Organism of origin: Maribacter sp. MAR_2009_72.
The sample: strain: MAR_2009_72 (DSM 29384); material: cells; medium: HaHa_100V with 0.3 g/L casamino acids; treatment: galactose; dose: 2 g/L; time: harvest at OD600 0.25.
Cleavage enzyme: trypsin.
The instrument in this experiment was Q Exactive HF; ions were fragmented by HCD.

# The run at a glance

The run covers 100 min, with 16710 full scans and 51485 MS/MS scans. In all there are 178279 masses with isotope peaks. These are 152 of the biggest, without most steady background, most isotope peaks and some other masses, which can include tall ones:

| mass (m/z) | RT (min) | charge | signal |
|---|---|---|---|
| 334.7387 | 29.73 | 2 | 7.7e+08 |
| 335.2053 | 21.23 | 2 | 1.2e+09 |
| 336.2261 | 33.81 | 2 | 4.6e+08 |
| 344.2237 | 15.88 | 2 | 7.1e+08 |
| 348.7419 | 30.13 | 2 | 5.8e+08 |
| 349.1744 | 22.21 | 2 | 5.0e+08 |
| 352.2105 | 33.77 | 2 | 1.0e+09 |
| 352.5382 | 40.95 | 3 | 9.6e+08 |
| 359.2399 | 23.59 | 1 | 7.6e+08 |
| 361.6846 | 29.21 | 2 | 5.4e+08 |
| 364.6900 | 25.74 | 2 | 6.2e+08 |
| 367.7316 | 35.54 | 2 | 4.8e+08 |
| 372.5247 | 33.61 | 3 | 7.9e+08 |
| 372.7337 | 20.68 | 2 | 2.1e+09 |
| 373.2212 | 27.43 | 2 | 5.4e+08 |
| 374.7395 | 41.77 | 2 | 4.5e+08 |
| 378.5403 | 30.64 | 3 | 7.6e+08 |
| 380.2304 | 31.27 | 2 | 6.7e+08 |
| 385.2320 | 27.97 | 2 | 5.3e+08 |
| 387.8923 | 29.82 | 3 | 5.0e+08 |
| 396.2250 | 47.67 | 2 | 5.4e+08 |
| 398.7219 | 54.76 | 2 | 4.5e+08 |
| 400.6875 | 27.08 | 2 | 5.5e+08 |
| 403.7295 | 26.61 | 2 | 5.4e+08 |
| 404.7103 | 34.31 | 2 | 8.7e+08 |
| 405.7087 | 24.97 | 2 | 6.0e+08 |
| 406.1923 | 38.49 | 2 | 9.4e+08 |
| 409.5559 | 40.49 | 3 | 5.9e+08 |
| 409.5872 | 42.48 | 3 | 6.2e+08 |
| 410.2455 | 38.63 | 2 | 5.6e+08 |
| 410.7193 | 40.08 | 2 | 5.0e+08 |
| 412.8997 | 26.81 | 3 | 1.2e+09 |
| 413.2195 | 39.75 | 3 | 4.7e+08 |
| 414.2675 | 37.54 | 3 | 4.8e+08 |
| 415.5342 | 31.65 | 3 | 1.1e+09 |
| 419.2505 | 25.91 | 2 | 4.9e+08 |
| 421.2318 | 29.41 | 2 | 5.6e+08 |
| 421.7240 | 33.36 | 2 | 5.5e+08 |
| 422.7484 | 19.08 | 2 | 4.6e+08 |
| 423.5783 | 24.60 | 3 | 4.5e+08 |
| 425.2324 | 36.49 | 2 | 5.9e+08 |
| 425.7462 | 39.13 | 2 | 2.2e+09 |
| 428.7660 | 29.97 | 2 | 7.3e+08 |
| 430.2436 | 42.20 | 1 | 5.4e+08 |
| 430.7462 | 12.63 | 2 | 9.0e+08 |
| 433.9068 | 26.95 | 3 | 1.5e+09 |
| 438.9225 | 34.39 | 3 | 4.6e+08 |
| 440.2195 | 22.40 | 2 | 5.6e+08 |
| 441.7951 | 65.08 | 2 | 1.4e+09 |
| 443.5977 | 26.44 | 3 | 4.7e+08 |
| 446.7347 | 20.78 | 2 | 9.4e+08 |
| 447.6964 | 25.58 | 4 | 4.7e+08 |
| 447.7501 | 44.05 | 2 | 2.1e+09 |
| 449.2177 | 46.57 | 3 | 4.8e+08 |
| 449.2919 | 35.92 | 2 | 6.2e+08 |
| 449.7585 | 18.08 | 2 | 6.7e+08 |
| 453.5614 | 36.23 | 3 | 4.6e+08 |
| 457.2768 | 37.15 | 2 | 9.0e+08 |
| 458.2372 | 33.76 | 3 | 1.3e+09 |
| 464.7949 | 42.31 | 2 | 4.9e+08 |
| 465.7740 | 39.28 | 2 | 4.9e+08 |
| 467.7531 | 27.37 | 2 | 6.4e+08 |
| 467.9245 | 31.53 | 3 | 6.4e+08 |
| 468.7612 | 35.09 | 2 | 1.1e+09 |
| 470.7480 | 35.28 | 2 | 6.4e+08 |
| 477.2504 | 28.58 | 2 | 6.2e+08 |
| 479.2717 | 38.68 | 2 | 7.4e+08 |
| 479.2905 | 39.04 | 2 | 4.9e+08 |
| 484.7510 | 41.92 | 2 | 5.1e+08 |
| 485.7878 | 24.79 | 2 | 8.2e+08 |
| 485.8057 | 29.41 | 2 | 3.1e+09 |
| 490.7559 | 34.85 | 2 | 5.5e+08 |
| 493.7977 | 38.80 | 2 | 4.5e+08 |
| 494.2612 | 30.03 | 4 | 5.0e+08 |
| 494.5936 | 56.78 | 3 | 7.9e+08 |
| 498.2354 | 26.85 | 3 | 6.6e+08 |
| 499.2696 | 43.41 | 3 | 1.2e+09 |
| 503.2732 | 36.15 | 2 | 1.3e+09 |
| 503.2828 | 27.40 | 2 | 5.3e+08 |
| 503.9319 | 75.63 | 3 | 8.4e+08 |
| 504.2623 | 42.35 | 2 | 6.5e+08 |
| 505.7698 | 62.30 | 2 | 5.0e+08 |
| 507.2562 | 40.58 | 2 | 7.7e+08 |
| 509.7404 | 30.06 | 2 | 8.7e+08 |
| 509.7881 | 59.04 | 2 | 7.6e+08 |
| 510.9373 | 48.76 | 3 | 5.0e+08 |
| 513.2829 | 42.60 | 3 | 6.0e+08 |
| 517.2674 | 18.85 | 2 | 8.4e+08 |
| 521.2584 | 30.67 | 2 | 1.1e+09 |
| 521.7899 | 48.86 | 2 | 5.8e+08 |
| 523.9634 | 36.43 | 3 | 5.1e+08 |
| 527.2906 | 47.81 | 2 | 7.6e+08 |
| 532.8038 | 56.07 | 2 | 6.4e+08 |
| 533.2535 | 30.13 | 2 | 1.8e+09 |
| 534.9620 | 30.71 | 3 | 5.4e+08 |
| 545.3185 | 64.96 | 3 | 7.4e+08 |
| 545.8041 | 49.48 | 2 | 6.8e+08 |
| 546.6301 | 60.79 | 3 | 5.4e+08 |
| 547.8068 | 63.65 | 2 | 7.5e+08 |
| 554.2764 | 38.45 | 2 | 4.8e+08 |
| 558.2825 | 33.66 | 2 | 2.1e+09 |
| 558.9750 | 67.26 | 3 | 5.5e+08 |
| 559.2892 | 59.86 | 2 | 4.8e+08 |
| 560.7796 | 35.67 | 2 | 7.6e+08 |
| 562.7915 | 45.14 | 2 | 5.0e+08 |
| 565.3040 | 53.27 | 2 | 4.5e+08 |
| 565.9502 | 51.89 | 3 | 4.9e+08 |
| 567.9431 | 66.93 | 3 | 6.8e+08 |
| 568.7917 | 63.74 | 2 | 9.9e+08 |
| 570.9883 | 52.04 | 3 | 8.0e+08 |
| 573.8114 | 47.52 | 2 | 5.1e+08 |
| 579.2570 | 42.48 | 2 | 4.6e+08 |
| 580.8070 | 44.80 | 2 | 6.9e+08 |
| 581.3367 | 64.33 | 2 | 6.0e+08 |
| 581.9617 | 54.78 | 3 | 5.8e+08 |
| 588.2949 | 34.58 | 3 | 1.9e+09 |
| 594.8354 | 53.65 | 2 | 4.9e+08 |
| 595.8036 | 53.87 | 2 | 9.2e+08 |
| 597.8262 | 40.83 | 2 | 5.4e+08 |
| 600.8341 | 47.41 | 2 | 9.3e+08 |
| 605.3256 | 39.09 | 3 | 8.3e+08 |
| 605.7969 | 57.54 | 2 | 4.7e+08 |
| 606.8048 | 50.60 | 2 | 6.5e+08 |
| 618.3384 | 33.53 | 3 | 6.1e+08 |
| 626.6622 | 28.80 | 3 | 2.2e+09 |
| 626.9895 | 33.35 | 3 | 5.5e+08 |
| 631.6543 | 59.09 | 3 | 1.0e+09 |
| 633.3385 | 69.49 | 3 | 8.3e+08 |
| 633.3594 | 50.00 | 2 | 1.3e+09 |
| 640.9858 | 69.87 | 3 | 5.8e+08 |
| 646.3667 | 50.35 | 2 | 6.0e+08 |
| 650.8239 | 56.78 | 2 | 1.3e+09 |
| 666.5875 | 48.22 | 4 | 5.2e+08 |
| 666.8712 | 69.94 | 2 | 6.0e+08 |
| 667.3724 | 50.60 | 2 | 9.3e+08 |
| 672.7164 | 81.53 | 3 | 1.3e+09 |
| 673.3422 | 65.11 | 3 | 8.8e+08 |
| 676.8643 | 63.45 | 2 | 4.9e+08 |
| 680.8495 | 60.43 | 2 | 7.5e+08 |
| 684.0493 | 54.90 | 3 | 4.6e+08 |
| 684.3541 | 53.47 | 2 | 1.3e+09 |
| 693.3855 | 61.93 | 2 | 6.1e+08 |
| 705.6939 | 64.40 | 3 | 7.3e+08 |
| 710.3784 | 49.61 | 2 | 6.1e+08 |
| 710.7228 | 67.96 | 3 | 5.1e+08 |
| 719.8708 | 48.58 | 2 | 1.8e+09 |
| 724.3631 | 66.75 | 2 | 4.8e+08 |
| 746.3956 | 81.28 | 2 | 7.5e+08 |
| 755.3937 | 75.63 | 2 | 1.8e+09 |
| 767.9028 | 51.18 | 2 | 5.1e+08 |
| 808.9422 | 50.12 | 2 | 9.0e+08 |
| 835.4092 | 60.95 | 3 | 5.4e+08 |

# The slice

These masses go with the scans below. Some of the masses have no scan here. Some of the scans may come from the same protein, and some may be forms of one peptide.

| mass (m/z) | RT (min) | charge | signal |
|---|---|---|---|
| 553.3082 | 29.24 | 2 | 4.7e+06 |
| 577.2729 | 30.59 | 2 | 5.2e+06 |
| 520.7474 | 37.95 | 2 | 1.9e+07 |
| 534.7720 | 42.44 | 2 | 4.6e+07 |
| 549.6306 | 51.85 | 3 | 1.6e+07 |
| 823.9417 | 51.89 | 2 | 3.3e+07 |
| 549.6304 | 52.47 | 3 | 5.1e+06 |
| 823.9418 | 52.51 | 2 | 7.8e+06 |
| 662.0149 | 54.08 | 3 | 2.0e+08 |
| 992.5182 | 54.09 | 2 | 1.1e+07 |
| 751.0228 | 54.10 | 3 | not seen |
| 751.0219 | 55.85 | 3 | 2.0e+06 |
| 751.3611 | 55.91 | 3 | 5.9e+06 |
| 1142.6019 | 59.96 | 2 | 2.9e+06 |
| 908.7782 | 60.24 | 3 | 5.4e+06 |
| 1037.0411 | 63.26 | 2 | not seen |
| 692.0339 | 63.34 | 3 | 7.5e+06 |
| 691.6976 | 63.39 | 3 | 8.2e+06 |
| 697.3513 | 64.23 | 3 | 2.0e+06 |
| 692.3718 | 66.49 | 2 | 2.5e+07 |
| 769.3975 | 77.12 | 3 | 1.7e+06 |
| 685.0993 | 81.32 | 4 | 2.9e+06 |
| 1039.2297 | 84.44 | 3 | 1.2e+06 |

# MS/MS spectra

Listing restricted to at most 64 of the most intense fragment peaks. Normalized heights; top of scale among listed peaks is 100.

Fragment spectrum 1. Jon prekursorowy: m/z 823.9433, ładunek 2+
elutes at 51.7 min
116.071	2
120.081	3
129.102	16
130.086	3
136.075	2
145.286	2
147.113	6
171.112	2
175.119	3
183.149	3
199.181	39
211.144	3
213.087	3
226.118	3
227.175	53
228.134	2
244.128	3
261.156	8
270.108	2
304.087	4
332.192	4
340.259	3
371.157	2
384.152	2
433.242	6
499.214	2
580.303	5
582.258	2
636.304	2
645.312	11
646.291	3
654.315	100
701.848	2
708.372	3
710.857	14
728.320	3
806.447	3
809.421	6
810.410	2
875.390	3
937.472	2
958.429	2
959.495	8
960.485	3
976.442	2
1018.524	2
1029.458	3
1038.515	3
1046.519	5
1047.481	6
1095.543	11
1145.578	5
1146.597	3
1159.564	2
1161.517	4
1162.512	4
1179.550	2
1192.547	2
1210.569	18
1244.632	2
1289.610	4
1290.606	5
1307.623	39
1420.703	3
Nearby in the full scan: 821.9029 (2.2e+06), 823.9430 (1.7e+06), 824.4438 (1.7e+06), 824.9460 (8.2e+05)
ID: LILPN(+0.98)GTQTQFTANK (0.99)
Fragment assignments: y12++ 654.32, b2 227.18, y12 1307.62, a2 199.18, y11 1210.57, y1-H2O 129.10, y13++ 710.86, y10 1095.54, y12-H2O++ 645.31, y2 261.16, y1 147.11, y7 809.42, y4 433.24, y12-NH3 1290.61, y5 580.30, y3 332.19, y12-H2O 1289.61, b3 340.26, y9 1038.52, y1-NH3 130.09, y6 708.37, LP-CO internal 183.15, LP internal 211.14, imm F 120.08, PN(+0.98) internal 213.09, y13 1420.70, y2-NH3 244.13, PN(+0.98)G internal 270.11, y8 937.47, y13-H2O++ 701.85, PN(+0.98)GT internal 371.16, y11-H2O 1192.55, PN(+0.98)GTQ internal 499.21

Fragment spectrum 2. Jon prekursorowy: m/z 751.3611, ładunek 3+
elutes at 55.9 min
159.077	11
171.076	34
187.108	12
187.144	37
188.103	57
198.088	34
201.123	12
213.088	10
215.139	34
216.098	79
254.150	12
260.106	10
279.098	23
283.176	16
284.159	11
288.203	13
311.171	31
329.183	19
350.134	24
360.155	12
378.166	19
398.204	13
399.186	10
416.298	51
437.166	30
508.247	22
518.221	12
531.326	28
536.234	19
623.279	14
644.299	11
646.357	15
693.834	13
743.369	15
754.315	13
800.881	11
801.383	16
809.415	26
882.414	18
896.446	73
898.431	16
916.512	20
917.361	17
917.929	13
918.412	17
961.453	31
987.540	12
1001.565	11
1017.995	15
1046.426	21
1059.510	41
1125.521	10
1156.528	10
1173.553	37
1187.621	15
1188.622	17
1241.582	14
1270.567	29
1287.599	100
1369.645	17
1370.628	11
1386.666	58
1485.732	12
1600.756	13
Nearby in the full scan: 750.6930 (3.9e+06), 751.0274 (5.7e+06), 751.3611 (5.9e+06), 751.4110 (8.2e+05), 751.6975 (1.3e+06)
ID: NTLSAYDVVNNYSYDDLRK as its M+2 isotope (0.99)
Fragment assignments: y10 1287.60, b2 216.10, y7 896.45, y11 1386.67, a2 188.10, y3 416.30, y8 1059.51, TL-CO internal 187.14, y9 1173.55, b2-H2O 198.09, TL internal 215.14, b3-H2O 311.17, y16++ 961.45, SAYD internal 437.17, y10-NH3 1270.57, y4 531.33, y6 809.42, AYD internal 350.13, YD internal 279.10, b3 329.18, YDV internal 378.17, y14++ 882.41, y11-NH3 1369.65, y13++ iso1 801.38, y5 646.36, y12++ 743.37, y17++ 1018.00, y13 1600.76, y15++ 917.93, y11++ 693.83, b4-H2O 398.20, LS internal 201.12, y12 1485.73, SA internal 159.08, y10++ 644.30, y13++ 800.88, y9-NH3 1156.53, b4-NH3 399.19

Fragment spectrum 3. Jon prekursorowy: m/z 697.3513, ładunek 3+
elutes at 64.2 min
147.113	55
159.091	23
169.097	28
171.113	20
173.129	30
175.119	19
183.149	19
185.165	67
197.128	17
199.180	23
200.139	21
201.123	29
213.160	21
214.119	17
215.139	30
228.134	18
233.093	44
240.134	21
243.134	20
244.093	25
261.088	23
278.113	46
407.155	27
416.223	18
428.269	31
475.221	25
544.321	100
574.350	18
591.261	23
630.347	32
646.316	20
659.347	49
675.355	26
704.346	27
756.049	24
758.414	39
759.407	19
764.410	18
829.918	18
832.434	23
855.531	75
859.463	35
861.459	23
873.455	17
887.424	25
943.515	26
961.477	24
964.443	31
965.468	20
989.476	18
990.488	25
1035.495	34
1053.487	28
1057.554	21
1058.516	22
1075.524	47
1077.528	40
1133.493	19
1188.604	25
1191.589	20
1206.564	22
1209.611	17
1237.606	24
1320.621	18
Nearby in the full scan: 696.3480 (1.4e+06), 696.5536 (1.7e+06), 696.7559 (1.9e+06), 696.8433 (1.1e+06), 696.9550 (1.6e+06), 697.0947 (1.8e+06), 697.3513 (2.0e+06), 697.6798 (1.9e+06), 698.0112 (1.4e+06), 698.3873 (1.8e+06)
ID: no peptide assigned

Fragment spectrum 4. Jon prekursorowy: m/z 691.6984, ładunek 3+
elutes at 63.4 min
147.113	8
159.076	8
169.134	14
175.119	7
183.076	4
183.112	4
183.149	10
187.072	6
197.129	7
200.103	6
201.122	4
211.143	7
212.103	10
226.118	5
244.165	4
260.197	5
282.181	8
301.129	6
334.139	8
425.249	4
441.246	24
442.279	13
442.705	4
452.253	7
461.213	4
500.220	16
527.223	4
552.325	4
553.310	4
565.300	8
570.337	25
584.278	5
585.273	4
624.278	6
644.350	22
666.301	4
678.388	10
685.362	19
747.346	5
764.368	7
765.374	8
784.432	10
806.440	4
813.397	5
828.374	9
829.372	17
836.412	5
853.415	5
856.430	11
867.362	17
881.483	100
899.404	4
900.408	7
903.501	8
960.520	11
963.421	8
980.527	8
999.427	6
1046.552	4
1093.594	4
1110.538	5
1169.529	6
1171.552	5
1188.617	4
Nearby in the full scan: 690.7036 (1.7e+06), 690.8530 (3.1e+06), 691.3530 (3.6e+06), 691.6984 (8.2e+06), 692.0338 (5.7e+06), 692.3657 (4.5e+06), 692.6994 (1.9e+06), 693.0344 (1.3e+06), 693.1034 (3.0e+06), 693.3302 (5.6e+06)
ID: AQNFYAGDIIVPVDQPGIR (0.99)
Fragment assignments: y8 881.48, y5 570.34, y8++ 441.25, y6 685.36, b8 867.36, VP-CO internal 169.13, y4 442.28, y7 784.43, b9-NH3 963.42, y1 175.12, VP internal 197.13, b5 624.28, b2 200.10, QP internal 226.12, b4 461.21, y5-NH3 553.31, y4-NH3 425.25, b2-NH3 183.08
Another precursor seems to contribute: DAFLHYHDLGPQLSSMLK (3+), giving y1 147.11, b2 187.07, y2 260.20, b3 334.14, y5 565.30, y6 678.39, b6 747.35, y7 806.44, y8 903.50, y9 960.52, b8 999.43

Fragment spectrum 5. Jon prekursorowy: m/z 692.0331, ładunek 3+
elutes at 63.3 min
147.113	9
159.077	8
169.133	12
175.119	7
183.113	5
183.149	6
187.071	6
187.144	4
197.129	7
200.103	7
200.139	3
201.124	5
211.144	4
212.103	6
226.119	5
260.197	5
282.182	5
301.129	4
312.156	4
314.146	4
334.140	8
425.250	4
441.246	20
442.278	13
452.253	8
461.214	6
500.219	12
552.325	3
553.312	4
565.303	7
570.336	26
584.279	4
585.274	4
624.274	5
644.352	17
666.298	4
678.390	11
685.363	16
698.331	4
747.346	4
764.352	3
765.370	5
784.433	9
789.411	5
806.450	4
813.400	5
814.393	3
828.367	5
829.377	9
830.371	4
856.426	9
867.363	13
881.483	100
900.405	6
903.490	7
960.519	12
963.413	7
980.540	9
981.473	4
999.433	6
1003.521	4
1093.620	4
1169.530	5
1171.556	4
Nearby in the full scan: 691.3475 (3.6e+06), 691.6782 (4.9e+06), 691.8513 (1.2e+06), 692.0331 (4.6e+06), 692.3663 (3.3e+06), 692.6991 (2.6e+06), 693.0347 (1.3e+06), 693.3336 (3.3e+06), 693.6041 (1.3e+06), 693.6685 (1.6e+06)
ID: AQNFYAGDIIVPVDQPGIR as its M+1 isotope (0.99)
Fragment assignments: y8 881.48, y5 570.34, y8++ 441.25, y6 685.36, b8 867.36, y4 442.28, VP-CO internal 169.13, y7 784.43, VP internal 197.13, b9-NH3 963.41, y1 175.12, b2 200.10, b4 461.21, QP internal 226.12, b5 624.27, y4-NH3 425.25, PVD internal 312.16, b3 314.15, y5-NH3 553.31

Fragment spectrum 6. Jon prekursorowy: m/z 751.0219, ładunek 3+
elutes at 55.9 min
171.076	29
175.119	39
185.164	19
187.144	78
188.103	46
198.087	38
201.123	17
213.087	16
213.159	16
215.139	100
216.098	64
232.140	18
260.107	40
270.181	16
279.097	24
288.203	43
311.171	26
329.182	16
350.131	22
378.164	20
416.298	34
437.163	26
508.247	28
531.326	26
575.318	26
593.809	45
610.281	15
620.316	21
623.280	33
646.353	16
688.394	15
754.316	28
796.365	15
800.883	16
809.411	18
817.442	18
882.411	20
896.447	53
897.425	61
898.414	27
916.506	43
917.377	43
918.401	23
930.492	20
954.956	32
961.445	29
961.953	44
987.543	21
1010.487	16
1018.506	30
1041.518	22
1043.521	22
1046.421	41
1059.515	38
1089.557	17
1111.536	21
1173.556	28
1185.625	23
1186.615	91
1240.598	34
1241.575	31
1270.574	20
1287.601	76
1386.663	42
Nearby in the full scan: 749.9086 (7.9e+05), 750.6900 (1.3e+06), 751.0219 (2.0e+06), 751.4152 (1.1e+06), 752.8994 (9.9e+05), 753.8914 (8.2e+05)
ID: NTLSAYDVVNNYSYDDLRK as its M+1 isotope (0.90)
Fragment assignments: y10 1287.60, b2 216.10, y7 896.45, a2 188.10, y16++ iso1 961.95, y11 1386.66, b2-H2O 198.09, y8 1059.52, y3 416.30, y16++ 961.45, y9 1173.56, y4 531.33, b3-H2O 311.17, y14++ 882.41, y10-NH3 1270.57, YDV internal 378.16, y6 809.41, b3 329.18, y13++ 800.88, y5 646.35

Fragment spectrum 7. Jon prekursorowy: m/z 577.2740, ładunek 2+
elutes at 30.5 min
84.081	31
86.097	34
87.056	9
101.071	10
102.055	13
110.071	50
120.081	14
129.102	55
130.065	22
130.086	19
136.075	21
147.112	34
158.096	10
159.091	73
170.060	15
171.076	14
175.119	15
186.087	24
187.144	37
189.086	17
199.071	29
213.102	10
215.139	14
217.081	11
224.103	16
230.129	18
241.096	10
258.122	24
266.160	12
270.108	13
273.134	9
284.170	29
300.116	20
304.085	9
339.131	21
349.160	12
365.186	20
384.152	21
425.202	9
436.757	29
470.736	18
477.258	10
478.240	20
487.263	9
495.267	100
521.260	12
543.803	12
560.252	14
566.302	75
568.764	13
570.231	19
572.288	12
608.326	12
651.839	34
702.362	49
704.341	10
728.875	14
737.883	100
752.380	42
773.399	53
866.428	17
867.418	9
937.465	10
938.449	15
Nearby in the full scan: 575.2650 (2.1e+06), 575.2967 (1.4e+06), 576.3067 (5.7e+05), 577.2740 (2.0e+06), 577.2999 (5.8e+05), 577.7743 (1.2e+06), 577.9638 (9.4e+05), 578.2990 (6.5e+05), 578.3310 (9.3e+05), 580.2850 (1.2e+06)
ID: ESANWAPNHK (0.99)
Fragment assignments: y4 495.27, y5 566.30, imm W 159.09, y1-H2O 129.10, imm H 110.07, y6 752.38, y1 147.11, imm K-NH3 84.08, b2-H2O 199.07, y2 284.17, WA internal 258.12, AN internal 186.09, b4-H2O 384.15, y4-NH3 478.24, y1-NH3 130.09, b5-H2O 570.23, WA-CO internal 230.13, y7 866.43, a2 189.09, b3-H2O 270.11, a1 102.06, precursor-NH3++ 568.76, y2-H2O 266.16, PNH internal 349.16, b2 217.08, y8 937.47, y4-H2O 477.26, y7-NH3++ 425.20, imm N 87.06

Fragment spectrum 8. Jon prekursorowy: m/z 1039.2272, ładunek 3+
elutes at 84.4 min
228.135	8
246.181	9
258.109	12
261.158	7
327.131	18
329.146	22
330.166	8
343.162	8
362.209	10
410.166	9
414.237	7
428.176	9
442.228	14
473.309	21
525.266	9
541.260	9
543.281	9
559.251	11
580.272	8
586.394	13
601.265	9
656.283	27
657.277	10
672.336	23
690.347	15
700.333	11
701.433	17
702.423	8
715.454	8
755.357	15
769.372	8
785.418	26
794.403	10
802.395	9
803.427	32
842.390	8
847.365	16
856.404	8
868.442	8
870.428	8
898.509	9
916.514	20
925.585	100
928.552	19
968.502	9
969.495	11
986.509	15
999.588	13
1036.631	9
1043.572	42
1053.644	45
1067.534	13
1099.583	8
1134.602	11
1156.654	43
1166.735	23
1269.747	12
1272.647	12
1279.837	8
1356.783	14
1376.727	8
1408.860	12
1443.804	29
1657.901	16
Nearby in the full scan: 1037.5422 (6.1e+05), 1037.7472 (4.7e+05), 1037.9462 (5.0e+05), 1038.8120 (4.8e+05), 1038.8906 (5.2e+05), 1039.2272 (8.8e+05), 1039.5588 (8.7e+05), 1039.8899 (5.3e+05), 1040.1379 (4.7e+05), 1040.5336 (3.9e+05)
ID: GAEAITFLIPNDTIDVSSLLDNIDINLVK as its M+2 isotope (0.90); else GAEAITFLIPN(+0.98)DTIDVSSLLDNIDINLVK as its M+1 isotope (0.10)
Either deamidation, or the instrument picked a heavier isotope.
Fragment assignments for the leading candidate: y10 1156.65, y9 1043.57, b8 803.43, y13 1443.80, b8-H2O 785.42, b7-H2O 672.34, b4 329.15, y4 473.31, b9 916.51, y8 928.55, PND internal 327.13, y15 1657.90, b7 690.35, b5 442.23, y12 1356.78, y5 586.39, y11 1269.75, b3 258.11, ITF internal 362.21, y2 246.18, PNDT internal 428.18, PNDTI internal 541.26, b9-H2O 898.51, b6-H2O 525.27, b6 543.28, DTI internal 330.17, y20++ 1099.58, NI internal 228.14, LDN internal 343.16, FL internal 261.16, a5 414.24

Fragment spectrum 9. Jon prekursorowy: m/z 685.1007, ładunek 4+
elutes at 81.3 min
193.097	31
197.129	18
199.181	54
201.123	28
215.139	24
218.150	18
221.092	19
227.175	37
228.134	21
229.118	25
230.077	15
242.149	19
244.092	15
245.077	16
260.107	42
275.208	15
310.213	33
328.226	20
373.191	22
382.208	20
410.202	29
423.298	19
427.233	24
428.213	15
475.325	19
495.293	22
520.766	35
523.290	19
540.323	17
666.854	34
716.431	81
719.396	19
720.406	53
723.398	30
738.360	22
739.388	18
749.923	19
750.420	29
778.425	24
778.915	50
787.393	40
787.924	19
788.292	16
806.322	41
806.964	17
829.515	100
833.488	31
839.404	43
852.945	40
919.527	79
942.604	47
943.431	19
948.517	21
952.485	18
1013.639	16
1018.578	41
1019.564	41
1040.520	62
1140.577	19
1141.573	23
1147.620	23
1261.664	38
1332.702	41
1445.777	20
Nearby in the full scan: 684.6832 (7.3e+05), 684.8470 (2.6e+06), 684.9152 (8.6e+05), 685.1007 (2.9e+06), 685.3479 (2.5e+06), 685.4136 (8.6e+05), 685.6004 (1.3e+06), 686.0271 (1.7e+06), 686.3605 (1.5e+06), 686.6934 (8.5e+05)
ID: unidentified

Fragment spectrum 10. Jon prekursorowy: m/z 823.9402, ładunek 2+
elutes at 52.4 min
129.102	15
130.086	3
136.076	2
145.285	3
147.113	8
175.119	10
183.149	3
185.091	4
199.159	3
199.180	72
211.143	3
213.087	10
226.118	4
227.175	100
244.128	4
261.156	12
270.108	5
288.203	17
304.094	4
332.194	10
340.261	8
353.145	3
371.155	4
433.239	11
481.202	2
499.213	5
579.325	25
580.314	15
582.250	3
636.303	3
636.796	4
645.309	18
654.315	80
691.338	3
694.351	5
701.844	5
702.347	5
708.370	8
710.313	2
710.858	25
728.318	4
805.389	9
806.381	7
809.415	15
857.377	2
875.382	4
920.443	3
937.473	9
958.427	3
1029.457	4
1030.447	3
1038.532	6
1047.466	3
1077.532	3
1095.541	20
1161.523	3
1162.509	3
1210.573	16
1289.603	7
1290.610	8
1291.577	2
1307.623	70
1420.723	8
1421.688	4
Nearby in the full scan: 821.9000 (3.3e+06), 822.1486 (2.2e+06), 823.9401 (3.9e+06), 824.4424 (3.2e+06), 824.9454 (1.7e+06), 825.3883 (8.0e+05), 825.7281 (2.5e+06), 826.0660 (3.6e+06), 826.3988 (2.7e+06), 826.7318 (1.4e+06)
The same precursor as scan 1. The peaks in common include that scan's y8, y9, y10, y11, y12, y12++, y13 and y13++.
ID: LILPN(+0.98)GTQTQFTANK (0.99)
Fragment assignments: b2 227.18, y12++ 654.32, a2 199.18, y12 1307.62, y13++ 710.86, y10 1095.54, y12-H2O++ 645.31, y11 1210.57, y7 809.42, y1-H2O 129.10, y5 580.31, y2 261.16, y4 433.24, PN(+0.98) internal 213.09, y3 332.19, y8 937.47, y1 147.11, b3 340.26, y12-NH3 1290.61, y6 708.37, y13 1420.72, y12-H2O 1289.60, y9 1038.53, PN(+0.98)GTQ internal 499.21, y13-NH3++ 702.35, PN(+0.98)G internal 270.11, y13-H2O++ 701.84, PN(+0.98)GT internal 371.16, PN(+0.98)-CO internal 185.09, y2-NH3 244.13, y8-NH3 920.44, LP-CO internal 183.15, y1-NH3 130.09, LP internal 211.14, y6-NH3 691.34, y10-H2O 1077.53

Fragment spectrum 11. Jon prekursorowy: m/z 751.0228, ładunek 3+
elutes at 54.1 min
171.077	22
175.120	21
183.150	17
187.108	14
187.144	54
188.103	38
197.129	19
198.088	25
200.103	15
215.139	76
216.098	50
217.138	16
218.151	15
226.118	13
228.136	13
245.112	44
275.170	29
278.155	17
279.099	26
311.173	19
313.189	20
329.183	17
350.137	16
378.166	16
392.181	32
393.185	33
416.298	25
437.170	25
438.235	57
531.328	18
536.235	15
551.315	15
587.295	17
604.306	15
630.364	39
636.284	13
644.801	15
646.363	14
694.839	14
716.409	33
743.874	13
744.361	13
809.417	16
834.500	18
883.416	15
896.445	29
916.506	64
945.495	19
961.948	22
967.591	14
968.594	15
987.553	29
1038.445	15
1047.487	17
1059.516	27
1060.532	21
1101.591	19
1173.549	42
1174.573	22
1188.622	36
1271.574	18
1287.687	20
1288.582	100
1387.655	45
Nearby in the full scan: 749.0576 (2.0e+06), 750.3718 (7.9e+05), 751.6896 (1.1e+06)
ID: NTLSAYDVVN(+0.98)NYSYDDLRK (0.90); else NTLSAYDVVNN(+0.98)YSYDDLRK (0.10)
Too few site-determining ions to place the modification firmly.
Fragment assignments for the leading candidate: y10 1288.58, b2 216.10, y11 1387.66, y9 1173.55, a2 188.10, y7 896.45, y8 1059.52, SAYD internal 437.17, b2-H2O 198.09, y3 416.30, y16++ 961.95, b3-H2O 311.17, y4 531.33, y10-NH3 1271.57, b3 329.18, YDV internal 378.17, AYD internal 350.14, y6 809.42, y10++ 644.80, y5 646.36, y10-NH3++ 636.28, y12++ 743.87

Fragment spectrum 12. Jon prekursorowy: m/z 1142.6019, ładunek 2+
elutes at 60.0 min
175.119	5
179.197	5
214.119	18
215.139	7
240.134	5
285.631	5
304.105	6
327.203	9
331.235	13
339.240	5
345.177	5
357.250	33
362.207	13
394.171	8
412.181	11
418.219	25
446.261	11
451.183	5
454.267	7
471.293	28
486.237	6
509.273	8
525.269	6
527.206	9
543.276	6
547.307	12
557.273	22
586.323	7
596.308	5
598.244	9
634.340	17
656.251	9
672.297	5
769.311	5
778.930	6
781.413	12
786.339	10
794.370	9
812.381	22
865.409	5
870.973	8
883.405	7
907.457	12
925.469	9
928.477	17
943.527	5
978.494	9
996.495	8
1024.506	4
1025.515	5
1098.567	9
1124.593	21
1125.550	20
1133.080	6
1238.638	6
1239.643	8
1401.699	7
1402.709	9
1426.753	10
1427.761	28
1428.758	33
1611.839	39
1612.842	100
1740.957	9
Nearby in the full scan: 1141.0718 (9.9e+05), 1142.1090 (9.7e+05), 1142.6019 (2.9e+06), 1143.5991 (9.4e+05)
ID: VNISEKPLYITAQELYGSTR as its M+2 isotope (0.90)
Fragment assignments: y14 iso1 1612.84, y14 1611.84, y10 1125.55, b2 214.12, b3 327.20, y12 iso1 1402.71, y11 iso1 1239.64, y12 1401.70, y11 1238.64, b5-H2O 525.27, b5 543.28, y1 175.12, y9 iso1 1025.52, y9 1024.51

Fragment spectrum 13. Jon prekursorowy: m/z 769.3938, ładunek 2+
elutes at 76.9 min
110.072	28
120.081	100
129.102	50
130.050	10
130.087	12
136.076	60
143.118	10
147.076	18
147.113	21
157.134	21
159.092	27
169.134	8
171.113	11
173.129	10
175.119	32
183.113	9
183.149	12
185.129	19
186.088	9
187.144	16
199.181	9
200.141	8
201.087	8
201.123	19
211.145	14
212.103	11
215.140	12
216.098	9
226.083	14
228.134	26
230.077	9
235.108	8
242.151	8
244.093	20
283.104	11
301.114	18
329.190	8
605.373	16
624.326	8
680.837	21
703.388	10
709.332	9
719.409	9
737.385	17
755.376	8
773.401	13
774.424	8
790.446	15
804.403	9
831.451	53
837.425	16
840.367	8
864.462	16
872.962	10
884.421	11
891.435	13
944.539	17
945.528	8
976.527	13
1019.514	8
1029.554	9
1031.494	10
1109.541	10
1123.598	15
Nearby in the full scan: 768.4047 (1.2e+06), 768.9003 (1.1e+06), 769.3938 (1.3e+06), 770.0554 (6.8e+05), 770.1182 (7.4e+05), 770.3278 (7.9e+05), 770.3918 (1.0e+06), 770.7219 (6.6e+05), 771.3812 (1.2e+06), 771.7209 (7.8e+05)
ID: ENGLFWANPLFTK as its M+1 isotope (0.99)
Fragment assignments: imm F 120.08, y1-H2O 129.10, imm W 159.09, y1 147.11, b2 244.09, b3 301.11, y9 1123.60, y7 790.45, b2-H2O 226.08, y8 976.53, y1-NH3 130.09, b3-H2O 283.10, a2 216.10, y6 719.41

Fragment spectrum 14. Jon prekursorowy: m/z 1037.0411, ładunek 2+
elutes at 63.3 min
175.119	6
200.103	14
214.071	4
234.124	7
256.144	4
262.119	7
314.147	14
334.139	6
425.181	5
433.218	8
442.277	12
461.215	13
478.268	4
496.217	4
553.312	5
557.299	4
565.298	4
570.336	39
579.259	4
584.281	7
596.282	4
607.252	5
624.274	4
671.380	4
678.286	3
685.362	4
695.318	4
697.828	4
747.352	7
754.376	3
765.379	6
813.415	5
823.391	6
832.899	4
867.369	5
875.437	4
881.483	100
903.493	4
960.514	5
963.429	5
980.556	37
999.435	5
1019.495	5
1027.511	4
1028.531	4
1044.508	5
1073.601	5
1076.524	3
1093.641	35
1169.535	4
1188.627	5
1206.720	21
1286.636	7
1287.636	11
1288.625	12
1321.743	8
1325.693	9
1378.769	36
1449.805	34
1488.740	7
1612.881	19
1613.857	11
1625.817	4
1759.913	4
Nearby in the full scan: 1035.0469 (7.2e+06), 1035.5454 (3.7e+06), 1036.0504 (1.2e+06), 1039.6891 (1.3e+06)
Same neutral mass as scan 4, at another charge and at about the same time. The peaks in common include that scan's b4, b5, b8, y1, y4, y5, y6 and y8.
ID: AQNFYAGDIIVPVDQPGIR (0.99)
Fragment assignments: y8 881.48, y5 570.34, y9 980.56, y13 1378.77, y10 1093.64, y14 1449.81, y11 1206.72, y15 1612.88, b3 314.15, b2 200.10, b4 461.22, y4 442.28, a4 433.22, y12 1321.74, NF internal 262.12, NF-CO internal 234.12, y1 175.12, NFY internal 425.18, y5-NH3 553.31, b5-NH3 607.25, b8 867.37, b9-NH3 963.43, y6 685.36, NFYA internal 496.22, b5 624.27, b6 695.32, a5 596.28, precursor-NH3++ 1028.53, y16 1759.91, b6-NH3 678.29

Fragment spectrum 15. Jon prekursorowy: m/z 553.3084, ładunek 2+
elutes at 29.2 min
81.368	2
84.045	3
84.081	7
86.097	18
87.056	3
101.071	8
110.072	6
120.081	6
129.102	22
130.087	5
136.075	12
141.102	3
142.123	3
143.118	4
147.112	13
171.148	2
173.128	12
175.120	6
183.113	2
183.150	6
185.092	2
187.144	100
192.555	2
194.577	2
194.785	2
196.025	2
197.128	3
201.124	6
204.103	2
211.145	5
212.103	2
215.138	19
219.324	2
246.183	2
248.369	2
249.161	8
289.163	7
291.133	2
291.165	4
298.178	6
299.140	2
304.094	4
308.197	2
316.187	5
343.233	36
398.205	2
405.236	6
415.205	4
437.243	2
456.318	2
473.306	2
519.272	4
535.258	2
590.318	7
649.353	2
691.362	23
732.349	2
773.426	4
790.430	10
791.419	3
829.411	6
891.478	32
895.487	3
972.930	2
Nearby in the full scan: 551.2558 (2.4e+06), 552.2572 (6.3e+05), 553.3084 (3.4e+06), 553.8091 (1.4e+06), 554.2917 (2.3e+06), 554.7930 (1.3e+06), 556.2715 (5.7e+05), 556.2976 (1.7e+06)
ID: no peptide assigned

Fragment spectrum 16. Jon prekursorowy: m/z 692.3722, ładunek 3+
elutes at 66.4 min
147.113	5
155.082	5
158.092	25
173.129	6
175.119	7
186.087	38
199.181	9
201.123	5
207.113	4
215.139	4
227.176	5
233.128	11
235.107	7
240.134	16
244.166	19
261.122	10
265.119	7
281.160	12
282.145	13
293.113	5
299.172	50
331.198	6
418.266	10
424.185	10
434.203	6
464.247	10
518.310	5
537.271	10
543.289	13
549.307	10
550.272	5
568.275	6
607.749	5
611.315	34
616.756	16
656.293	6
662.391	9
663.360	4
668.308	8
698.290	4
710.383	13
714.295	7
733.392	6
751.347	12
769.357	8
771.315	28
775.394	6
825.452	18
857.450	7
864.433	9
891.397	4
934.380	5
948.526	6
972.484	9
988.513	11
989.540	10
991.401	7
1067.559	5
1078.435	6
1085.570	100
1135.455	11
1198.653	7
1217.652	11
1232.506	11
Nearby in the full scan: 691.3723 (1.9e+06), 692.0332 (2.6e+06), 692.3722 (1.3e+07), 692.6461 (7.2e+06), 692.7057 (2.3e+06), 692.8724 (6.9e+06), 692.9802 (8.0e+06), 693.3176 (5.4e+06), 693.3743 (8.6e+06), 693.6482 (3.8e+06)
ID: ILLNHPATEIDFVFSTTR as its M+1 isotope (0.90)
Fragment assignments: y9 1085.57, y5 611.32, y1-NH3 158.09, y9++ 543.29, y6 710.38, b11 1217.65, b9 989.54, y4 464.25, a2 199.18, y8 972.48, y1 175.12, y7 857.45, b2 227.18, y9-H2O 1067.56

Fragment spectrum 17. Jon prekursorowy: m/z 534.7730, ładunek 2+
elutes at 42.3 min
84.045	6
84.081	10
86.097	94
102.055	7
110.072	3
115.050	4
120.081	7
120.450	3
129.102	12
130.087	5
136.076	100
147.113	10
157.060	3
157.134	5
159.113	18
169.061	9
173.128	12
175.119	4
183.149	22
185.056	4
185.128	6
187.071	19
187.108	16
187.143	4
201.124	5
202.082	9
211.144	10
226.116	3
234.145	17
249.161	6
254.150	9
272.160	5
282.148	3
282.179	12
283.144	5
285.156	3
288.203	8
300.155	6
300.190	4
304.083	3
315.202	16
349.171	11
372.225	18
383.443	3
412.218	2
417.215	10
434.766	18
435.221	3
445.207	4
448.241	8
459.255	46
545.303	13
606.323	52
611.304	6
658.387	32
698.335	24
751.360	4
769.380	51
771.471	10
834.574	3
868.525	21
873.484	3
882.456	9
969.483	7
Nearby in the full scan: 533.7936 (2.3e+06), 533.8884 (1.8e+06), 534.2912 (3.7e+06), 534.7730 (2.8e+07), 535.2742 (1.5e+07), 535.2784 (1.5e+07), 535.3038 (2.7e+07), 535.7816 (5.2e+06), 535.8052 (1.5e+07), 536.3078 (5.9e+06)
ID: EGLYFSGPAK (0.99)
Fragment assignments: imm Y 136.08, imm L/I 86.10, y6 606.32, y7 769.38, y5 459.26, b2 187.07, y4 372.23, y3 315.20, y1-H2O 129.10, y1 147.11, imm K-NH3 84.08, b2-H2O 169.06, imm F 120.08, a1 102.06, b3 300.16, imm E-H2O 84.05, a3 272.16, y1-NH3 130.09, y2-NH3 201.12, b4-H2O 445.21, GPA internal 226.12
Another precursor seems to contribute: SNPILQEIR (2+), giving y1 175.12, b2 202.08, y2 288.20, b4 412.22, y4 545.30, y5 658.39, y6 771.47, y7 868.53

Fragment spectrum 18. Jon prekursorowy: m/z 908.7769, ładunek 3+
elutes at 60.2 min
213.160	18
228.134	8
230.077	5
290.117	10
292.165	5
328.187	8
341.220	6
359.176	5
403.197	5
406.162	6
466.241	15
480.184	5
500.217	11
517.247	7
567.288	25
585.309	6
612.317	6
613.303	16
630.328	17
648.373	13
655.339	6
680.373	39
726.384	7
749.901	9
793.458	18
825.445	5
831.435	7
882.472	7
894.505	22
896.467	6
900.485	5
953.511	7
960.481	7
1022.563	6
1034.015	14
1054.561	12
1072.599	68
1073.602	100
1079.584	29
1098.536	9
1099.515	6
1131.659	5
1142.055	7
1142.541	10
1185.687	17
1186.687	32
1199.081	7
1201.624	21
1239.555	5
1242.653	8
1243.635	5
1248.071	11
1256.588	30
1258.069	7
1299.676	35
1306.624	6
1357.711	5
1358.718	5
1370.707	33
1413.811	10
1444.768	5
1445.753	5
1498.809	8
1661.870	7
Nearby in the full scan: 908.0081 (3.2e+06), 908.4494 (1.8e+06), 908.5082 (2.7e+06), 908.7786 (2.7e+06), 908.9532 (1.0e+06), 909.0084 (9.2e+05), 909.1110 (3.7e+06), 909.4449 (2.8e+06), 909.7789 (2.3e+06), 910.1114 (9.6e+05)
ID: LVDNSEFEEYKAGYGQTILTGYAR (0.99)
Fragment assignments: y6 680.37, y12 1299.68, y13 1370.71, y22++ 1256.59, y10 1079.58, y5 567.29, y8 894.51, b2 213.16, y7 793.46, y4 466.24, y18++ 1034.02, y22-NH3++ 1248.07, y14++ 749.90, y19++ 1098.54, y14 1498.81, y11 1242.65, b3 328.19, y21++ 1199.08, y15++ 831.44, y17++ 960.48, y15 1661.87, y20++ 1142.06, y9 1022.56, EFE internal 406.16, DN internal 230.08, YK internal 292.17
Another precursor seems to contribute: SAMLNIIPASTGAAVAVTK (2+), giving b3 290.12, b5 517.25, b6 630.33, y12 1072.60, y13 1185.69

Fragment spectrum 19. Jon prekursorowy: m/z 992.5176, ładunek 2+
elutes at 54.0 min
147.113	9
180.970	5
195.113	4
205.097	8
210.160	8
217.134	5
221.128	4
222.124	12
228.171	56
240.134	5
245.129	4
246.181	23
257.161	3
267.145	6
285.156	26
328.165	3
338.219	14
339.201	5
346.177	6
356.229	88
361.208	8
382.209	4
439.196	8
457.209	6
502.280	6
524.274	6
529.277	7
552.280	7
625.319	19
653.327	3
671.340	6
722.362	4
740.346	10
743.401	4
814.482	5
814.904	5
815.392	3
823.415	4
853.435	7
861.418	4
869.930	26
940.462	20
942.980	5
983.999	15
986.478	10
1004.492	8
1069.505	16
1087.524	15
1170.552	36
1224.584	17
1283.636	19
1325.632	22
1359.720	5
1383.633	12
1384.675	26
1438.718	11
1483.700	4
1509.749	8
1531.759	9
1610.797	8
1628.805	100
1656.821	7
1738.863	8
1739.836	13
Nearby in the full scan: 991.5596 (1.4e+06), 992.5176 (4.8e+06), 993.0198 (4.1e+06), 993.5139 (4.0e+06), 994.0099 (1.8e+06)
ID: VKQPFTLTESLDTYDVK (0.99)
Fragment assignments: y14 1628.81, b3 356.23, b2 228.17, y10 1170.55, b15++ 869.93, y12 1384.68, y2 246.18, y8 940.46, y5 625.32, y11 1283.64, y9 1069.51, precursor-NH3++ 984.00, b3-H2O 338.22, y15-NH3 1739.84, y6 740.35, y1 147.11, y13 1531.76, y3 361.21, b2-H2O 210.16, y14-H2O 1610.80, b15 1738.86, y7 853.44, y4 524.27, PFT internal 346.18, PF-CO internal 217.13, y14++ 814.90, b12 1359.72, b3-NH3 339.20, b7 814.48, y16++ 942.98, b15-NH3++ 861.42, PF internal 245.13, KQ internal 257.16, PFT-H2O internal 328.17
Another precursor seems to contribute: AGTVFALTHTYTGYPMVR (2+), giving y4 502.28, y6 722.36, y7 823.42, y8 986.48, y9 1087.52, y10 1224.58, y11 1325.63, y12 1438.72, y13 1509.75, y14 1656.82

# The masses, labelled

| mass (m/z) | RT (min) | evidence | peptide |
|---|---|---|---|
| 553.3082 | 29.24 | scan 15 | unassigned |
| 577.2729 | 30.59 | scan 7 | ESANWAPNHK |
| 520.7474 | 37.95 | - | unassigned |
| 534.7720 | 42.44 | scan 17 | EGLYFSGPAK |
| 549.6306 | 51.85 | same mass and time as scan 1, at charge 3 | LILPN(+0.98)GTQTQFTANK |
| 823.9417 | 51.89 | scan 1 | LILPN(+0.98)GTQTQFTANK |
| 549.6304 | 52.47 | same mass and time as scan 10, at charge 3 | LILPN(+0.98)GTQTQFTANK |
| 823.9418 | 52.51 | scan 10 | LILPN(+0.98)GTQTQFTANK |
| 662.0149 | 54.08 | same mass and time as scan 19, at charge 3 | VKQPFTLTESLDTYDVK |
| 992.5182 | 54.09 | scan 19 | VKQPFTLTESLDTYDVK |
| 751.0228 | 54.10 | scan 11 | NTLSAYDVVN(+0.98)NYSYDDLRK (site uncertain) |
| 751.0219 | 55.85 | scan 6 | NTLSAYDVVNNYSYDDLRK as its M+1 isotope |
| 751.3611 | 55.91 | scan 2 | NTLSAYDVVNNYSYDDLRK as its M+2 isotope |
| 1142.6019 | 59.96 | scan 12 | VNISEKPLYITAQELYGSTR as its M+2 isotope |
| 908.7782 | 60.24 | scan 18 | LVDNSEFEEYKAGYGQTILTGYAR |
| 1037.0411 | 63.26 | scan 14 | AQNFYAGDIIVPVDQPGIR |
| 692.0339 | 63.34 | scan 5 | AQNFYAGDIIVPVDQPGIR as its M+1 isotope |
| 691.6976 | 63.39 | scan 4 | AQNFYAGDIIVPVDQPGIR |
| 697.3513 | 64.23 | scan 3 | unassigned |
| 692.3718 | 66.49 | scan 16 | ILLNHPATEIDFVFSTTR as its M+1 isotope |
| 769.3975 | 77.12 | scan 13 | ENGLFWANPLFTK as its M+1 isotope |
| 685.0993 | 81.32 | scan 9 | unassigned |
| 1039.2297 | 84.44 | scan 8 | GAEAITFLIPNDTIDVSSLLDNIDINLVK as its M+2 isotope |